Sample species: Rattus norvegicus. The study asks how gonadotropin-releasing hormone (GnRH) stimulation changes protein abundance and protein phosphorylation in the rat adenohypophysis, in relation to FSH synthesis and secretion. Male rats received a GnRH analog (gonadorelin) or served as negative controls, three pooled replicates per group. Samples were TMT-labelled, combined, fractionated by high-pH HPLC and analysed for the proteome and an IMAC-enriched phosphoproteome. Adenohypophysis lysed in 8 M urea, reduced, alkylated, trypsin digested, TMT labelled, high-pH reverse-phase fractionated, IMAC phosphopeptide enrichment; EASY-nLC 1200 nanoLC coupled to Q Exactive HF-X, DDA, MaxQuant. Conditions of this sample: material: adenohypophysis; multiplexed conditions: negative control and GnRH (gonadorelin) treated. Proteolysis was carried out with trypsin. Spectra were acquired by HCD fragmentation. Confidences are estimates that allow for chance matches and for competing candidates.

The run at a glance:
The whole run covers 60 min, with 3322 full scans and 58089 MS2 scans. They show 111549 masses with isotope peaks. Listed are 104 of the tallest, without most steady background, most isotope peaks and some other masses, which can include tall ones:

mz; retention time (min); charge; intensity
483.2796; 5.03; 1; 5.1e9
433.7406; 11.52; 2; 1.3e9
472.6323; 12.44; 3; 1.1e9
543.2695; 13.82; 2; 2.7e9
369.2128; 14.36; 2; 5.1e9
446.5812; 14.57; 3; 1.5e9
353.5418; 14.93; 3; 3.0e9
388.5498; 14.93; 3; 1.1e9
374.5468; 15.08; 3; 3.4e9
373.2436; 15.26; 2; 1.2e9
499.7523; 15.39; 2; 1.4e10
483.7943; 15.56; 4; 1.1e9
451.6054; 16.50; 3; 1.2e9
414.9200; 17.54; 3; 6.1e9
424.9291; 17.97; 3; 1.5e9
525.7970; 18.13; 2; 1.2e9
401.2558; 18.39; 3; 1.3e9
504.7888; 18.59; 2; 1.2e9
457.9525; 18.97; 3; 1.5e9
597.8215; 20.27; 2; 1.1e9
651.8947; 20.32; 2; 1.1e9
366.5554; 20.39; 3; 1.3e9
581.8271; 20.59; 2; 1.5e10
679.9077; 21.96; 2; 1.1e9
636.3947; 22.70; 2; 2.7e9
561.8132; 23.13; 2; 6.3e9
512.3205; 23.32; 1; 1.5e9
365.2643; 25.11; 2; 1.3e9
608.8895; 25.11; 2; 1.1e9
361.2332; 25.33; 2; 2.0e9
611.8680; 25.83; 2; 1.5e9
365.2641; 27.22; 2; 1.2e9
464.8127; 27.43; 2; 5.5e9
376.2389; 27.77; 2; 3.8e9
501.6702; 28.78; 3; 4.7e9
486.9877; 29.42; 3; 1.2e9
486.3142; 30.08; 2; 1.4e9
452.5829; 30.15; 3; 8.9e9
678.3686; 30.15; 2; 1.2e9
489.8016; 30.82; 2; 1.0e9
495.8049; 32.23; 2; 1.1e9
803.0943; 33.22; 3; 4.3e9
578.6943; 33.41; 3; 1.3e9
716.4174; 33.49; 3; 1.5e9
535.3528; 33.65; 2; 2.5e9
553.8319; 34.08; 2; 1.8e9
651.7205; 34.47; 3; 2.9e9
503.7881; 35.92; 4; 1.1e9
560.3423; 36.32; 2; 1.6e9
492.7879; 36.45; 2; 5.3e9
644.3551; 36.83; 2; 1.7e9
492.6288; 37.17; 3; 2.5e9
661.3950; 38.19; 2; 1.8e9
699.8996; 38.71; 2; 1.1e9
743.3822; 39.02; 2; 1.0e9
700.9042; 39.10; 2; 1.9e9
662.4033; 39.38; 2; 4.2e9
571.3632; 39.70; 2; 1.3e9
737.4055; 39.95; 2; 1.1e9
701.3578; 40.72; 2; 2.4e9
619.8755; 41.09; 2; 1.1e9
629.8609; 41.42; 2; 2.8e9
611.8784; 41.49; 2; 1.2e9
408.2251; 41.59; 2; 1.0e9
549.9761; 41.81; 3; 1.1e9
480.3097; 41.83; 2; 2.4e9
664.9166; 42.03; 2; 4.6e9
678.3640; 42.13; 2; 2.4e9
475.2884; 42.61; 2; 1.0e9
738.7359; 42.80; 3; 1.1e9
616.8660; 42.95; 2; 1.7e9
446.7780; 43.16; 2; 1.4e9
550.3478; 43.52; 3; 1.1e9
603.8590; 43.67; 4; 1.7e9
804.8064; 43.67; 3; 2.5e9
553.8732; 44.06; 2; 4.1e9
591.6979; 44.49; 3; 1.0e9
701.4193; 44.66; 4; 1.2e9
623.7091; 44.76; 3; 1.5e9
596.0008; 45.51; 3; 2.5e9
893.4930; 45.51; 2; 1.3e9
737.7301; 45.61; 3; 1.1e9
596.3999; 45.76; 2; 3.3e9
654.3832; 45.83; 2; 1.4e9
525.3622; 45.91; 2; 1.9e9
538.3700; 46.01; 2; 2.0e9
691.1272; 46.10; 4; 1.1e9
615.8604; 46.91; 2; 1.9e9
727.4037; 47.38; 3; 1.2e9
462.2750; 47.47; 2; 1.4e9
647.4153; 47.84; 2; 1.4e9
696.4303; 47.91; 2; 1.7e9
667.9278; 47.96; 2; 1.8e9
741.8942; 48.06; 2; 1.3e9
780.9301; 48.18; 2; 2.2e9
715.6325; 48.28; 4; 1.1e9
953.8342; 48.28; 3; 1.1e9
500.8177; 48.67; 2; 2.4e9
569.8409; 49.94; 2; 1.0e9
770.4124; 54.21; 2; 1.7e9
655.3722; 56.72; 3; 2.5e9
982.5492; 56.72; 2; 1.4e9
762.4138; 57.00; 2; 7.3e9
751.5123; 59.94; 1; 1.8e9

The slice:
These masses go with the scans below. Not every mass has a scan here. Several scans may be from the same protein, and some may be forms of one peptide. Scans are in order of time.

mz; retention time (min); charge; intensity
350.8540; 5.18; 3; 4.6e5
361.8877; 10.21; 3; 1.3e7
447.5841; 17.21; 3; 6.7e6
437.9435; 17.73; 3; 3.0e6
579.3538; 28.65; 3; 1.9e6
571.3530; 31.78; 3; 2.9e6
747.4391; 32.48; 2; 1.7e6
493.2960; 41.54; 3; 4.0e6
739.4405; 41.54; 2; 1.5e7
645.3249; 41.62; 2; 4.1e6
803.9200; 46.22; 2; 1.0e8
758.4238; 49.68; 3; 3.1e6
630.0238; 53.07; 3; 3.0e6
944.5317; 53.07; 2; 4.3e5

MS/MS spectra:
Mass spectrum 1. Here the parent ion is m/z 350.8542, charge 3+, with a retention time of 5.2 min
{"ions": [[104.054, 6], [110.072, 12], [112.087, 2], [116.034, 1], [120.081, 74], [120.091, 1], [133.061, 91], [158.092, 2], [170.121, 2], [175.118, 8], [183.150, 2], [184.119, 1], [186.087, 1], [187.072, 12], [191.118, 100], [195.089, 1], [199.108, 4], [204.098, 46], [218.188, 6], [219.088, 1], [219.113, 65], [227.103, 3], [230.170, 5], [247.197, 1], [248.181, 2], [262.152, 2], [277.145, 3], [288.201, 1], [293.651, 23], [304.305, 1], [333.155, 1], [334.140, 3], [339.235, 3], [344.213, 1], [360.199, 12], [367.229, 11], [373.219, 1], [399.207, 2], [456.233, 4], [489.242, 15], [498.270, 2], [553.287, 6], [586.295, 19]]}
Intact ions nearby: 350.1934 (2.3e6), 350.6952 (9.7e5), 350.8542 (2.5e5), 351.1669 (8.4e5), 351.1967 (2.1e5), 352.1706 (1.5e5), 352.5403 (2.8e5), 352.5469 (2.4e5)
Possible identities:
1) [+229.1629]-HMPGHSR - 90%
Annotated peaks:
m/z 104.05: imm M
m/z 110.07: imm H
m/z 112.09: imm R-NH3
m/z 158.09: y1-NH3
m/z 175.12: y1
m/z 184.12: b1 2+
m/z 230.17: cleaved tag
m/z 262.15: y2
m/z 277.15: y5 2+
m/z 339.24: a1
m/z 367.23: b1
m/z 399.21: y3
m/z 456.23: y4
m/z 498.27: b2
m/z 553.29: y5

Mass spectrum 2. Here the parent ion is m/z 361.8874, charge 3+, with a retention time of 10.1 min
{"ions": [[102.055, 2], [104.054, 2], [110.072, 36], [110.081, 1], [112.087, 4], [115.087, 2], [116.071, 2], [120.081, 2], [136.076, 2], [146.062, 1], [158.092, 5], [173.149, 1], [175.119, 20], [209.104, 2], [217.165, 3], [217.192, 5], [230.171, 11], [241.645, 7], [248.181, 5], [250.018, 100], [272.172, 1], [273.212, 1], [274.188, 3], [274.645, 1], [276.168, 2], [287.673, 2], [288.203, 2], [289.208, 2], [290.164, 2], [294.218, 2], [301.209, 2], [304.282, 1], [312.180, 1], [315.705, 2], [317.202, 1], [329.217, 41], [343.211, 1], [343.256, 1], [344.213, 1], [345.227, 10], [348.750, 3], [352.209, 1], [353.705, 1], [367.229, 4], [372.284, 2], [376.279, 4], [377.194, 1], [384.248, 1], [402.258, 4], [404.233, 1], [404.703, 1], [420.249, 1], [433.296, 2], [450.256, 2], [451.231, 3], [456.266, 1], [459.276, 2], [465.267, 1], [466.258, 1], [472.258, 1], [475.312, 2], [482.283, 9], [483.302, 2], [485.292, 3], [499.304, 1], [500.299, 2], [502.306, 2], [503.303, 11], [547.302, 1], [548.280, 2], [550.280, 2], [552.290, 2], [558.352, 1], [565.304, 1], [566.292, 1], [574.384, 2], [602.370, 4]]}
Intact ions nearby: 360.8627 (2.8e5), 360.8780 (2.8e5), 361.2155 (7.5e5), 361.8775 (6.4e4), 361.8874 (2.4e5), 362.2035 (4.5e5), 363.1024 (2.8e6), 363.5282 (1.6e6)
Possible identities:
1) [+229.1629]-ATTVHAVR - 99%
Annotated peaks:
m/z 110.07: imm H
m/z 112.09: imm R-NH3
m/z 158.09: y1-NH3
m/z 175.12: y1
m/z 230.17: cleaved tag
m/z 241.65: y4 2+
m/z 273.21: a1
m/z 274.19: y2
m/z 301.21: b1
m/z 345.23: y3
m/z 384.25: b2-H2O
m/z 402.26: b2
m/z 475.31: a3
m/z 482.28: y4
m/z 485.29: b3-H2O
m/z 503.30: b3
m/z 602.37: b4

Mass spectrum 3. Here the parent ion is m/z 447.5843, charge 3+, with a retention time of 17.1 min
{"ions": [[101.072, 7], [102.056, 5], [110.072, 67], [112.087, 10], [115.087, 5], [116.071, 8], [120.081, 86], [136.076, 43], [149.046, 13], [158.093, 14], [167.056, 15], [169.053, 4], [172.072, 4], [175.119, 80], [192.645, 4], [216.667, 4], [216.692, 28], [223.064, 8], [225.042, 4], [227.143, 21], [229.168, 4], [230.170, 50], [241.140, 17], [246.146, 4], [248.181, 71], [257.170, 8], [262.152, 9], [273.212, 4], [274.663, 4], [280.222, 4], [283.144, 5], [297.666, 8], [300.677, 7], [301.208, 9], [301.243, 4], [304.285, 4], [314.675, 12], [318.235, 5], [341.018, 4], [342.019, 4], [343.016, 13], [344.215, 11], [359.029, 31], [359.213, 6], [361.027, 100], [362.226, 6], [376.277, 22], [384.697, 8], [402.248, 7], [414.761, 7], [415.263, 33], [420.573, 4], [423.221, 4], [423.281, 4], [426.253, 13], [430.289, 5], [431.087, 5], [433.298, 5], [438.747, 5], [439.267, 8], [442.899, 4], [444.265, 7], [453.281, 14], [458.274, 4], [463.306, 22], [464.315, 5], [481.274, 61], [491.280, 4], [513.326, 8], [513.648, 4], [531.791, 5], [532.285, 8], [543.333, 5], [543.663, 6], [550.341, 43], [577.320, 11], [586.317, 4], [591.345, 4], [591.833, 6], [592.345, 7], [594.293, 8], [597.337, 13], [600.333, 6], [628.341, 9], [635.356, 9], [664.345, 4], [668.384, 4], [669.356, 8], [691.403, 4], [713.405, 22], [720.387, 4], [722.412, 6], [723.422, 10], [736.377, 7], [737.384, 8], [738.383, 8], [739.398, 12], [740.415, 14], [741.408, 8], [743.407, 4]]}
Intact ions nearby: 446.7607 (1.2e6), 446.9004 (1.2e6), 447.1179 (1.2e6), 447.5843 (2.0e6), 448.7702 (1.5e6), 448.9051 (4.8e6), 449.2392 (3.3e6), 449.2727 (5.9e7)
Possible identities:
1) [+229.1629]-GGHFYSSK[+229.1629] - 99%
Annotated peaks:
m/z 110.07: imm H
m/z 120.08: imm F
m/z 136.08: imm Y
m/z 230.17: cleaved tag
m/z 241.14: b3 2+
m/z 314.68: b4 2+
m/z 344.22: b2
m/z 376.28: y1
m/z 453.28: a3
m/z 463.31: y2
m/z 481.27: b3
m/z 550.34: y3
m/z 628.34: b4
m/z 713.41: y4

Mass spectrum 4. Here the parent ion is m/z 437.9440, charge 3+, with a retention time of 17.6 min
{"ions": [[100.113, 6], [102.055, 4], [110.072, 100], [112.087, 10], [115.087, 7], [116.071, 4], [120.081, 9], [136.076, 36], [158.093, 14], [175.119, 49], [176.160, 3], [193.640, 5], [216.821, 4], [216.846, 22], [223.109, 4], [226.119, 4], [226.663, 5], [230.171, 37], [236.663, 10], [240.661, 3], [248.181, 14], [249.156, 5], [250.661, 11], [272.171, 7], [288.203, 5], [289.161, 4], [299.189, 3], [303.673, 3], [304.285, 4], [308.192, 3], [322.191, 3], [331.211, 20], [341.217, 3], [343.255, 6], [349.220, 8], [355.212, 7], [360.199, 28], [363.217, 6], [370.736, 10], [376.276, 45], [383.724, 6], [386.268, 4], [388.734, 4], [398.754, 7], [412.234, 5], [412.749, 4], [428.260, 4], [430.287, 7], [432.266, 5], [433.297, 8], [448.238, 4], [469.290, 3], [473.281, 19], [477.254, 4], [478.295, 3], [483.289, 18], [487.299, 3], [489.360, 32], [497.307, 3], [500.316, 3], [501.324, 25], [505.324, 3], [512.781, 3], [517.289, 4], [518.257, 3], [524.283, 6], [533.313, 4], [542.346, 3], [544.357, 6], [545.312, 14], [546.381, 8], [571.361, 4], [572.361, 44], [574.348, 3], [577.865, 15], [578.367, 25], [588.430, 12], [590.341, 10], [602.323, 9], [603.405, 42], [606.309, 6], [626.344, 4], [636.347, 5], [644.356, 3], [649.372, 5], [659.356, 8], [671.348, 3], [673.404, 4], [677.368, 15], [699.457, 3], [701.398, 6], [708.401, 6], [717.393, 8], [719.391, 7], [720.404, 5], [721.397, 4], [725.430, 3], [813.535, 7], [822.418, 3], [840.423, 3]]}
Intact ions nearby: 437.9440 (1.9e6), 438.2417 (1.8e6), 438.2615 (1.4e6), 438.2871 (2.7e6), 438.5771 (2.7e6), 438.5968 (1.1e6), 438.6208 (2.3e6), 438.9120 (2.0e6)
Possible identities:
1) [+229.1629]-TVAAHGGLK[+229.1629] - 99%
Annotated peaks:
m/z 110.07: imm H
m/z 230.17: cleaved tag
m/z 355.21: b5 2+
m/z 370.74: y5 2+
m/z 376.28: y1
m/z 383.72: b6 2+
m/z 412.23: b7 2+
m/z 430.29: b2
m/z 432.27: parent-NH3 3+
m/z 489.36: y2
m/z 501.32: b3
m/z 546.38: y3
m/z 572.36: b4
m/z 603.41: y4

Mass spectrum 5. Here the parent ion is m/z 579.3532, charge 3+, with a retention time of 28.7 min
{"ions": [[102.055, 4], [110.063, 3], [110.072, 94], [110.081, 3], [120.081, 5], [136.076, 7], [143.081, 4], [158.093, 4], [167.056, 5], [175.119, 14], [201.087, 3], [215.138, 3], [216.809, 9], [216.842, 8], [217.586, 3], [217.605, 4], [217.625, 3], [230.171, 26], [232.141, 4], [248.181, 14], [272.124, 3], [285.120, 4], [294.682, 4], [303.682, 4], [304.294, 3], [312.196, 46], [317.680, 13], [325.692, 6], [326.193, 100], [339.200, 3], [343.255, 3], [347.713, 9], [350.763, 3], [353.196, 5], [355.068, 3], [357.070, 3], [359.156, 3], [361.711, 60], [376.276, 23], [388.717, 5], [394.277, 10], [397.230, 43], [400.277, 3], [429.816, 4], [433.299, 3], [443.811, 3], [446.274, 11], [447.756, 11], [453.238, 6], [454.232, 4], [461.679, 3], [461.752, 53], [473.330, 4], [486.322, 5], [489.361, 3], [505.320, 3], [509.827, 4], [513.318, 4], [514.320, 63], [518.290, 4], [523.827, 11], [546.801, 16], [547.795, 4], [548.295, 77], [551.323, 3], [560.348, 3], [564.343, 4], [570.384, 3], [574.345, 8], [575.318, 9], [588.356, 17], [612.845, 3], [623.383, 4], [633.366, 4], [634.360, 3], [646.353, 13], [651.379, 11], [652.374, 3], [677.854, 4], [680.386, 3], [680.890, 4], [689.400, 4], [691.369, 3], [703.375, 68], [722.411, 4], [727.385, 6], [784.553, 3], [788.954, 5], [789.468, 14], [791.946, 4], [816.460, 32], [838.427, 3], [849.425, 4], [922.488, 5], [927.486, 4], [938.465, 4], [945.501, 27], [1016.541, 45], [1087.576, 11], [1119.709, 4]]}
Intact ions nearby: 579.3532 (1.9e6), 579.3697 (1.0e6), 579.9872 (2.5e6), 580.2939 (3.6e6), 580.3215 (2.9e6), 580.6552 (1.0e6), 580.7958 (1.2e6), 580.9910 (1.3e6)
Possible identities:
1) [+229.1629]-K[+229.1629]LSVC[+57.0215]TPDK[+229.1629] with an M+1 precursor - 50%
Annotated peaks:
m/z 230.17: cleaved tag
m/z 294.68: y3 2+
m/z 350.76: b2 2+
m/z 376.28: y1
m/z 394.28: b3 2+
m/z 443.81: b4 2+
m/z 523.83: b5 2+
m/z 574.35: b6 2+
m/z 588.36: y3
m/z 680.39: b8 2+
m/z 680.89: b8 2+ M+1
m/z 689.40: y4
m/z 849.43: y5

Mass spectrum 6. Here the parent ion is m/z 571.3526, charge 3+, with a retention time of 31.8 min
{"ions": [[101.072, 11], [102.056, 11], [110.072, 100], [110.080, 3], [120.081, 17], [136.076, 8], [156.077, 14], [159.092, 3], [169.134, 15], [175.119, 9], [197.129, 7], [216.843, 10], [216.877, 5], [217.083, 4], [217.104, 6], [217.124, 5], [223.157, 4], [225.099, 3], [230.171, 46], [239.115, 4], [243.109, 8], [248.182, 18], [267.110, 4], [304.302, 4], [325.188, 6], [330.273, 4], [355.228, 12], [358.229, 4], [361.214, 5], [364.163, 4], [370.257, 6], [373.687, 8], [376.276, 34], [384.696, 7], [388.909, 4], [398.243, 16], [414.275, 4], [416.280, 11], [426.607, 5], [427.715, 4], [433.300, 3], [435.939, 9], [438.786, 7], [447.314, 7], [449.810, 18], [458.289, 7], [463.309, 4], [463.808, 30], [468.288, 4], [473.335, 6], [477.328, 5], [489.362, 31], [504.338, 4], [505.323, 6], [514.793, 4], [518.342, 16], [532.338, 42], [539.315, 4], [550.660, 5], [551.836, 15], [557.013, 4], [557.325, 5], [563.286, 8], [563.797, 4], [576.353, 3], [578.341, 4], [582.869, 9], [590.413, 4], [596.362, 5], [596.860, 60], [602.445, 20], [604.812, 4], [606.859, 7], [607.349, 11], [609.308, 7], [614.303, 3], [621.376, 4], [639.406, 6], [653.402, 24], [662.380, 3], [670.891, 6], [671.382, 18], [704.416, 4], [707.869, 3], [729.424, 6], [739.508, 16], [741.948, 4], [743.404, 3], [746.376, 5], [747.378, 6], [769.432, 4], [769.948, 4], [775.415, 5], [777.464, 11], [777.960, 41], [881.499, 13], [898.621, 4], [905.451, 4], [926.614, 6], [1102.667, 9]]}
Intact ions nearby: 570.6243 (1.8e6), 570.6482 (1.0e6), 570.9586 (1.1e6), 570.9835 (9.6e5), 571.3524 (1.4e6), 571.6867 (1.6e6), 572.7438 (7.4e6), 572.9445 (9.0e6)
Possible identities:
1) [+229.1629]-MLK[+229.1629]PYTGSK[+229.1629] - 90%
Annotated peaks:
m/z 136.08: imm Y
m/z 230.17: cleaved tag
m/z 361.21: b1
m/z 376.28: y1
m/z 416.28: b3 2+
m/z 463.31: y2
m/z 596.86: b6 2+
m/z 621.38: y4
m/z 881.50: y6

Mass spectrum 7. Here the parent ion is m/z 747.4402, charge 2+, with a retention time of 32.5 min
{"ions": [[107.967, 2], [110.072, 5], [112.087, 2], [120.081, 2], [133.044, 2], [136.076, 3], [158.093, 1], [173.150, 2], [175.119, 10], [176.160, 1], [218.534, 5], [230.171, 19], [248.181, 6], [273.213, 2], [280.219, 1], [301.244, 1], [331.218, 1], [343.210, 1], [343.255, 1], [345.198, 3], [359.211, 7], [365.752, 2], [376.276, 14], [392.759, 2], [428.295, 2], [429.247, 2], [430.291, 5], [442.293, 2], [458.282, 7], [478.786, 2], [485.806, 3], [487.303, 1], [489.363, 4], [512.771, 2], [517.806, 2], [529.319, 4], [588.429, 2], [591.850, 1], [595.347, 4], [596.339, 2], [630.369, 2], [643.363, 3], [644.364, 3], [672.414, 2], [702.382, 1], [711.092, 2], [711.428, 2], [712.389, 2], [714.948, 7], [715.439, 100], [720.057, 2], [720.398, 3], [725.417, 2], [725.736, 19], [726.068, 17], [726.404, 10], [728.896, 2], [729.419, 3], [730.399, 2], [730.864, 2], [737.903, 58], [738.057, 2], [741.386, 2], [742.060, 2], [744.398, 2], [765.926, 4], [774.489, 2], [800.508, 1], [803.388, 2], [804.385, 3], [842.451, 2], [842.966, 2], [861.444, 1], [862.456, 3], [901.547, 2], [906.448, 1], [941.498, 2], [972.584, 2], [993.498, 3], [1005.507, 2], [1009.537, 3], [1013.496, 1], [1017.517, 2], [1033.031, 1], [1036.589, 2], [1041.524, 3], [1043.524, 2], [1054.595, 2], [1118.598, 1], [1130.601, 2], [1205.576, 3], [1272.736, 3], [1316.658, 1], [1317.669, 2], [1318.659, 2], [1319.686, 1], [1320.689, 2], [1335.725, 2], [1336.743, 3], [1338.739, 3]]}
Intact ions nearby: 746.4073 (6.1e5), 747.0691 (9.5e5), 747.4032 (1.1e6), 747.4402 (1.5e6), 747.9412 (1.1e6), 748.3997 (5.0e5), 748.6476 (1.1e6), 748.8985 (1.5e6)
Possible identities:
1) [+229.1629]-EVATM[+15.9949]EVLK[+229.1629] - 90%
Annotated peaks:
m/z 230.17: cleaved tag
m/z 331.22: a1
m/z 359.21: b1
m/z 376.28: y1
m/z 430.29: a2
m/z 458.28: b2
m/z 489.36: y2
m/z 529.32: b3
m/z 588.43: y3
m/z 630.37: b4
m/z 715.44: parent-CH4SO 2+
m/z 800.51: y5-CH4SO
m/z 842.45: b6-CH4SO
m/z 906.45: b6
m/z 1005.51: b7
m/z 1036.59: y7
m/z 1054.60: b8-CH4SO
m/z 1118.60: b8

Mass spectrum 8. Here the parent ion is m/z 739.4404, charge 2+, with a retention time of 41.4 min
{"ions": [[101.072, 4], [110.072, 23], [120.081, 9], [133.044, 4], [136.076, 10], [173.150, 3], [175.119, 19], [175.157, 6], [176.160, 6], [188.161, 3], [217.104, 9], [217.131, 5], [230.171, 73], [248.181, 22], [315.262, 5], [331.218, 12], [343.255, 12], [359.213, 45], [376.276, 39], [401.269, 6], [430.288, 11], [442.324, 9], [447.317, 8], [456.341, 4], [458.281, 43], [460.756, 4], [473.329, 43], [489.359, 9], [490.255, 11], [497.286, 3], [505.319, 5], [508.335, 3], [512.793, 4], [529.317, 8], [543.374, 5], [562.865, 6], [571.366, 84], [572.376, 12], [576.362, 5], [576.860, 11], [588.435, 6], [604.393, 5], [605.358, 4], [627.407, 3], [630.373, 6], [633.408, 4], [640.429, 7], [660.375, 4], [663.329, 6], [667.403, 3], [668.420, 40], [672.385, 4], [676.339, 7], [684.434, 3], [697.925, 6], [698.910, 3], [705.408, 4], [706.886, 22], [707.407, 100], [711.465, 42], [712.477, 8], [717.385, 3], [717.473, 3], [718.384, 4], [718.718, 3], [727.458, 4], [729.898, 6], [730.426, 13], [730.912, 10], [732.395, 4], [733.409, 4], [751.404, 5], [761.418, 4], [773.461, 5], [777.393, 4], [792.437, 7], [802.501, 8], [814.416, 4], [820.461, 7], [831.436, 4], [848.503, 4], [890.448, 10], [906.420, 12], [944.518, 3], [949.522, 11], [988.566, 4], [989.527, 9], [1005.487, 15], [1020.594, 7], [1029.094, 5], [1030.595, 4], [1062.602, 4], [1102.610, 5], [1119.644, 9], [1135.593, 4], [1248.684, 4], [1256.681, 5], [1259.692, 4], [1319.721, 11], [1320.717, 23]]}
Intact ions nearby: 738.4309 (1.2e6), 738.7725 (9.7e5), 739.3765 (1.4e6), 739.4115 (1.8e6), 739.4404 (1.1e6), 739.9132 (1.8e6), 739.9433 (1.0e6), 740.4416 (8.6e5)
Relative to scan 7, the neutral mass is about 16.00 Da lighter. Shared peaks include scan 7's b1, b2, b3, b4, y1, y2 and y3. Moved by the same mass: that scan's b6 to 890.45, b7 to 989.53, b8 to 1102.61, y7 to 1020.59.
Possible identities:
1) [+229.1629]-EVATMEVLK[+229.1629] - 99%
Annotated peaks:
m/z 230.17: cleaved tag
m/z 331.22: a1
m/z 359.21: b1
m/z 376.28: y1
m/z 430.29: a2
m/z 458.28: b2
m/z 489.36: y2
m/z 529.32: b3
m/z 588.44: y3
m/z 630.37: b4
m/z 717.47: y4
m/z 730.43: parent-H2O 2+
m/z 733.41: a5
m/z 761.42: b5
m/z 848.50: y5
m/z 890.45: b6
m/z 989.53: b7
m/z 1020.59: y7
m/z 1102.61: b8

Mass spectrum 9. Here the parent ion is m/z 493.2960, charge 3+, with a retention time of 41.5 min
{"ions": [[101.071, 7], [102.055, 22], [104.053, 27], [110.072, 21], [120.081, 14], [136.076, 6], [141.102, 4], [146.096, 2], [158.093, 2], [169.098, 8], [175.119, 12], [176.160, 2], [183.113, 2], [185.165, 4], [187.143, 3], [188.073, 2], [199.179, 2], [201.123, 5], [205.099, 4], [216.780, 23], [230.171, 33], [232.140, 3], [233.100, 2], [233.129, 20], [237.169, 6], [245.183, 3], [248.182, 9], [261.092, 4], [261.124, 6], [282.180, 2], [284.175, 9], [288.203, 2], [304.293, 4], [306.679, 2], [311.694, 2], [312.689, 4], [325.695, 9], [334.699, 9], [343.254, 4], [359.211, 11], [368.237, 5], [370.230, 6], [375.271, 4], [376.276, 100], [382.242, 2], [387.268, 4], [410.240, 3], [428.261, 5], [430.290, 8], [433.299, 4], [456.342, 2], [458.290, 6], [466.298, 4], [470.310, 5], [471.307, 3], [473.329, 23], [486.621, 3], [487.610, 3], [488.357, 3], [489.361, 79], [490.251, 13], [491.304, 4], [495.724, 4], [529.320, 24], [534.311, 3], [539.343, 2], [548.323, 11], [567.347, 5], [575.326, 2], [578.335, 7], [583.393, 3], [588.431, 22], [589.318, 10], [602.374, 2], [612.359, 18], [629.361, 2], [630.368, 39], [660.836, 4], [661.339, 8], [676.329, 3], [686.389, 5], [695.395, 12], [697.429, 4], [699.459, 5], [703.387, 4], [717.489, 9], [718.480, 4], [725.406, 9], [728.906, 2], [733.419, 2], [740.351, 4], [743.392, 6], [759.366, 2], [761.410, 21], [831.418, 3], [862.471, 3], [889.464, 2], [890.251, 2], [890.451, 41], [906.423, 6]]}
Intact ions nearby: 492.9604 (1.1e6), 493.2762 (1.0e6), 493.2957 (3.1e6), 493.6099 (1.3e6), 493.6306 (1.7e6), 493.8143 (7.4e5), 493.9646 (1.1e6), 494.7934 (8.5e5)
Same neutral mass as scan 8, at another charge and at about the same time. Recurring here: that scan's b1, b3, b4, b5, b6, y1, y2 and y3.
Possible identities:
1) [+229.1629]-EVATMEVLK[+229.1629] - 99%
Annotated peaks:
m/z 102.06: imm E
m/z 104.05: imm M
m/z 230.17: cleaved tag
m/z 245.18: y2 2+
m/z 261.09: ME internal
m/z 359.21: b1
m/z 376.28: y1
m/z 430.29: a2
m/z 489.36: y2
m/z 529.32: b3
m/z 588.43: y3
m/z 602.37: a4
m/z 612.36: b4-H2O
m/z 630.37: b4
m/z 699.46: y4-H2O
m/z 743.39: b5-H2O
m/z 761.41: b5
m/z 890.45: b6

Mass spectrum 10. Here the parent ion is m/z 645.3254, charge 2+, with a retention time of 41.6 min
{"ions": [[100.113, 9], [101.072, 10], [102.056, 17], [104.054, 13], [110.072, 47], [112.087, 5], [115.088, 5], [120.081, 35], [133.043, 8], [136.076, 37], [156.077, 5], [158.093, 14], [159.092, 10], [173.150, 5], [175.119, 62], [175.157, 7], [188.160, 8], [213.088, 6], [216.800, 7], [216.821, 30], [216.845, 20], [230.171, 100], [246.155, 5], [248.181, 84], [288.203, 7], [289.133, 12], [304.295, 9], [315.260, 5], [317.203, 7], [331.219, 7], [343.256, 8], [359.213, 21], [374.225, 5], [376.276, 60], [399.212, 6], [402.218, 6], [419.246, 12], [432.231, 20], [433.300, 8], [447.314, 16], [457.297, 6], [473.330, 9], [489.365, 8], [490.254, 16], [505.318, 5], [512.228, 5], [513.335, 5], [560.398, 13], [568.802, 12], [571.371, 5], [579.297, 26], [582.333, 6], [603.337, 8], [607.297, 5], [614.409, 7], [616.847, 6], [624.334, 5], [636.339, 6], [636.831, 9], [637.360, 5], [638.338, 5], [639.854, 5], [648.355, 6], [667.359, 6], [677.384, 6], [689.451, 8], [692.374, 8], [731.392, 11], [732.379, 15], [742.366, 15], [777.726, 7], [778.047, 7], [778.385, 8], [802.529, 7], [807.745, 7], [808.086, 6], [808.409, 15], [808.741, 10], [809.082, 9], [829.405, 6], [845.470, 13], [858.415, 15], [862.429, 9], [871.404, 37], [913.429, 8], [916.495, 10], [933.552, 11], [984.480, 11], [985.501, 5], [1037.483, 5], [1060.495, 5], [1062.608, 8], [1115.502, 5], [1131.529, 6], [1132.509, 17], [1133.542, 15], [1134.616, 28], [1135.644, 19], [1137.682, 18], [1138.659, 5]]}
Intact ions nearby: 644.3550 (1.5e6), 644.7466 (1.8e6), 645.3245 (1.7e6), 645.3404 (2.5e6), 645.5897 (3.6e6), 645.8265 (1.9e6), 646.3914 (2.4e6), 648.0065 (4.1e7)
Possible identities:
1) [+229.1629]-SDFYEIMR - 99%
Annotated peaks:
m/z 102.06: imm E
m/z 104.05: imm M
m/z 112.09: imm R-NH3
m/z 120.08: imm F
m/z 136.08: imm Y
m/z 158.09: y1-NH3
m/z 175.12: y1
m/z 230.17: cleaved tag
m/z 289.13: y2-NH3
m/z 317.20: b1
m/z 402.22: y3-NH3
m/z 419.25: y3
m/z 432.23: b2
m/z 579.30: b3
m/z 742.37: b4
m/z 858.42: y6
m/z 871.40: b5
m/z 984.48: b6

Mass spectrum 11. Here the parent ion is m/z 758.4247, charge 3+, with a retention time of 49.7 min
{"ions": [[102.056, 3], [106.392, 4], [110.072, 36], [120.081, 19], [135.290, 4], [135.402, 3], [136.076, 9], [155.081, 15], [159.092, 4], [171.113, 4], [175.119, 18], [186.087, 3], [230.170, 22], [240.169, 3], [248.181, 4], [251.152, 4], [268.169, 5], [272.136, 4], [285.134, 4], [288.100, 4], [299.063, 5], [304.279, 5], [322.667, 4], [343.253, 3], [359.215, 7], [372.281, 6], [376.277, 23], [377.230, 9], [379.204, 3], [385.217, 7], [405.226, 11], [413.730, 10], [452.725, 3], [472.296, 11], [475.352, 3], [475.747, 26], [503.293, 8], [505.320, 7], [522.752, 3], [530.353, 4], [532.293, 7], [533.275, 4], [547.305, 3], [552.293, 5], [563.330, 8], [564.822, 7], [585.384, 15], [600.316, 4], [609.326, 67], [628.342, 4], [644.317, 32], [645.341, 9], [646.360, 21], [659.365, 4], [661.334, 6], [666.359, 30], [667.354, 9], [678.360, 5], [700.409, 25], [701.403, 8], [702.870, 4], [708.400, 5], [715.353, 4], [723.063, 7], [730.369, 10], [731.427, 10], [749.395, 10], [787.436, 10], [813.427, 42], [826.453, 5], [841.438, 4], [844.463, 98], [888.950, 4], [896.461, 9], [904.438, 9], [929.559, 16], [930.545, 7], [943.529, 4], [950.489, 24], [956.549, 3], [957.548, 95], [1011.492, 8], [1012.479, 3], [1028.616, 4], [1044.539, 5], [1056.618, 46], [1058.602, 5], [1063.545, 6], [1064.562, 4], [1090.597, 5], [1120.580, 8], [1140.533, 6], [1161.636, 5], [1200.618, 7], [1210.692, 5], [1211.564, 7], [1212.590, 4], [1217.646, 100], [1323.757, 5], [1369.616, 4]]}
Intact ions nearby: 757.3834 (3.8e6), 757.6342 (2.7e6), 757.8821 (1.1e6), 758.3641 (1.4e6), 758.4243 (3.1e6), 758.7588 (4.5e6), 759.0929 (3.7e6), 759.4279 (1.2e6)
Possible identities:
1) [+229.1629]-ELLDSGLVPGLHFYTLNR - 99%
Annotated peaks:
m/z 102.06: imm E
m/z 110.07: imm H
m/z 120.08: imm F
m/z 136.08: imm Y
m/z 155.08: PG internal
m/z 171.11: GL internal
m/z 175.12: y1
m/z 230.17: cleaved tag
m/z 251.15: LH internal
m/z 272.14: y2-NH3
m/z 285.13: HF internal
m/z 359.22: b1
m/z 385.22: y3-NH3
m/z 405.23: PGLH internal
m/z 472.30: b2
m/z 475.75: y7 2+
m/z 503.29: y4
m/z 532.29: y8 2+
m/z 552.29: y9-NH3 2+
m/z 585.38: b3
m/z 600.32: y10-H2O 2+
m/z 609.33: y10 2+
m/z 666.36: y5
m/z 700.41: b4
m/z 715.35: PGLHFY internal
m/z 787.44: b5
m/z 813.43: y6
m/z 826.45: b6-H2O
m/z 844.46: b6
m/z 929.56: a7
m/z 950.49: y7
m/z 957.55: b7
m/z 1028.62: a8
m/z 1056.62: b8
m/z 1120.58: y9
m/z 1200.62: y10-NH3
m/z 1210.69: b10
m/z 1217.65: y10
Looks chimeric with: [+229.1629]-GQNDLM[+15.9949]GTAEDFADQFLR (3+), giving y4 563.33, y5 678.36, y6 749.40, y7 896.46, b6 904.44, y8 1011.49, y9 1140.53, y10 1211.56

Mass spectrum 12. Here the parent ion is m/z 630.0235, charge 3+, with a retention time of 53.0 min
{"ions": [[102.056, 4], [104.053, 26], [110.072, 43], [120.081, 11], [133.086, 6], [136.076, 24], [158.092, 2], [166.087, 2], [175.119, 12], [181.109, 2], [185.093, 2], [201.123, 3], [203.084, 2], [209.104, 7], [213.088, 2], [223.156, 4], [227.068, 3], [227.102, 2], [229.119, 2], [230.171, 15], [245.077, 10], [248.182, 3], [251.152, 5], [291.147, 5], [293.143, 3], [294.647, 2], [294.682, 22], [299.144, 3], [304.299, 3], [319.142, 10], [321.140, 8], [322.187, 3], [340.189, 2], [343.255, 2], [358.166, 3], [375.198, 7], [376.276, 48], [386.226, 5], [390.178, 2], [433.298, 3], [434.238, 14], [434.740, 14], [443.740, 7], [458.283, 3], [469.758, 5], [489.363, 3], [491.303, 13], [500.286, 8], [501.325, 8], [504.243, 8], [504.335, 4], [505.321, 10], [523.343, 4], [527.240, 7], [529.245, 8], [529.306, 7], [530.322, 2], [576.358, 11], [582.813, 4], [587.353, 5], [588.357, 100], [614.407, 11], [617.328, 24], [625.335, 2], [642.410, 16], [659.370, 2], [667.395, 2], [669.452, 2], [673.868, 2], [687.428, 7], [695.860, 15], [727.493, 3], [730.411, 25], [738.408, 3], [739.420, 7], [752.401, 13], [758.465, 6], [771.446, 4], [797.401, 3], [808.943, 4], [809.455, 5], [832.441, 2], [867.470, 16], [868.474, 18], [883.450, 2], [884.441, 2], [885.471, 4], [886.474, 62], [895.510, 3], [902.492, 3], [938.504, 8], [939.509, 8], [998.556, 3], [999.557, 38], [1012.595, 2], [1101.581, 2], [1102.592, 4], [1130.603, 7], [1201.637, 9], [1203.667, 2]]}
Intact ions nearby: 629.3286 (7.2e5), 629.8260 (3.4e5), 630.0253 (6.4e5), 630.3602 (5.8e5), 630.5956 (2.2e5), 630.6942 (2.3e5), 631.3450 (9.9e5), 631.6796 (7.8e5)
Possible identities:
1) [+229.1629]-LDAIEDLMAVPDK[+229.1629] - 99%
Annotated peaks:
m/z 102.06: imm E
m/z 104.05: imm M
m/z 185.09: PD-CO internal
m/z 201.12: DL-CO internal
m/z 203.08: MA internal
m/z 213.09: PD internal
m/z 227.07: ED-H2O internal
m/z 229.12: DL internal
m/z 230.17: cleaved tag
m/z 245.08: ED internal
m/z 294.68: y3 2+
m/z 343.26: b1
m/z 376.28: y1
m/z 458.28: b2
m/z 491.30: y2
m/z 501.33: a3
m/z 588.36: y3
m/z 614.41: a4
m/z 642.41: b4
m/z 687.43: y4
m/z 758.47: y5
m/z 771.45: b5
m/z 886.47: b6
m/z 999.56: b7
m/z 1130.60: b8
m/z 1201.64: b9

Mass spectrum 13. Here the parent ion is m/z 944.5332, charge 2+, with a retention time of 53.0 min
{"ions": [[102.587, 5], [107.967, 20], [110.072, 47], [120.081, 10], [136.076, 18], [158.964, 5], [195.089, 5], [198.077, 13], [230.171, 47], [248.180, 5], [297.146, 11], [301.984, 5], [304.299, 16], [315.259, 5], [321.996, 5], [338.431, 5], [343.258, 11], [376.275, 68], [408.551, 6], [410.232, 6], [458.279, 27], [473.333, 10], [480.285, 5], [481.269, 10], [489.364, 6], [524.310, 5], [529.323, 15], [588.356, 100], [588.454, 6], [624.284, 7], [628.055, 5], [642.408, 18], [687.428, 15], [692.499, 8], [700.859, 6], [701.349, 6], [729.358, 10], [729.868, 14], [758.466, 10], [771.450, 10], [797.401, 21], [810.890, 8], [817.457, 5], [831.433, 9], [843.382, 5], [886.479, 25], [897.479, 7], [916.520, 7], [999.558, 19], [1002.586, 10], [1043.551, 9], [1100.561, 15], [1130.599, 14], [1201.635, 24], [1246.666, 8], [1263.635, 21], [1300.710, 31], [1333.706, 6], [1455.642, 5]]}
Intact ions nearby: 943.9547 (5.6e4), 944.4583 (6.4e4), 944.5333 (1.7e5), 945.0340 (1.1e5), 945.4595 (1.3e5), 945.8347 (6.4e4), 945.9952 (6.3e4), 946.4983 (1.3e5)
Same neutral mass as scan 12, at another charge and at about the same time. The peaks in common include that scan's b6, b7, b8, b9, y1, y3, y4 and y5.
Possible identities:
1) [+229.1629]-LDAIEDLMAVPDK[+229.1629] - 99%
Annotated peaks:
m/z 230.17: cleaved tag
m/z 315.26: a1
m/z 343.26: b1
m/z 376.28: y1
m/z 458.28: b2
m/z 529.32: b3
m/z 588.36: y3
m/z 642.41: b4
m/z 687.43: y4
m/z 758.47: y5
m/z 771.45: b5
m/z 886.48: b6
m/z 999.56: b7
m/z 1002.59: y7
m/z 1130.60: b8
m/z 1201.64: b9
m/z 1246.67: y9
m/z 1300.71: b10

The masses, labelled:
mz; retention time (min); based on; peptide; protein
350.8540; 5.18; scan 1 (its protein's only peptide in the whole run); [+229.1629]-HMPGHSR; Mblac2 (rests on one peptide)
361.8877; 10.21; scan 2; [+229.1629]-ATTVHAVR; Pnpla6
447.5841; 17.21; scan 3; [+229.1629]-GGHFYSSK[+229.1629]; Msh6
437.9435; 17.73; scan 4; [+229.1629]-TVAAHGGLK[+229.1629]; Msh6
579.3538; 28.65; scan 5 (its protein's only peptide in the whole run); [+229.1629]-K[+229.1629]LSVC[+57.0215]TPDK[+229.1629] with an M+1 precursor (only a guess); Dis3l2, if the peptide is right (rests on one peptide)
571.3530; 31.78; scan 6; [+229.1629]-MLK[+229.1629]PYTGSK[+229.1629]; Msh6
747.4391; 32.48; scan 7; [+229.1629]-EVATM[+15.9949]EVLK[+229.1629]; Mthfr
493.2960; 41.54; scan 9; [+229.1629]-EVATMEVLK[+229.1629]; Mthfr
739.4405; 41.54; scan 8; [+229.1629]-EVATMEVLK[+229.1629]; Mthfr
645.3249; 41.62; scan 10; [+229.1629]-SDFYEIMR; Pnpla6
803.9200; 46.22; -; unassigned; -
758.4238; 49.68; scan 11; [+229.1629]-ELLDSGLVPGLHFYTLNR; Mthfr
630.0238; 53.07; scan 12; [+229.1629]-LDAIEDLMAVPDK[+229.1629]; Msh6
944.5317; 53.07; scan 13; [+229.1629]-LDAIEDLMAVPDK[+229.1629]; Msh6

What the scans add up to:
- Scans 2 and 10: 2 peptides of Patatin-like phospholipase domain containing 6 (Pnpla6, M0R715). These scans cover residues 595-602 and 694-701 of its 1356 residues.
- Scans 3, 4, 6, 12 and 13: 4 peptides of DNA mismatch repair protein (Msh6, D4A0U9). These scans cover residues 225-233, 240-247, 386-394 and 872-884 of its 1441 residues.
- Scans 7, 8, 9 and 11: 2 peptides of Methylenetetrahydrofolate reductase (Mthfr, A6IU41). These scans cover residues 348-374 of its 695 residues.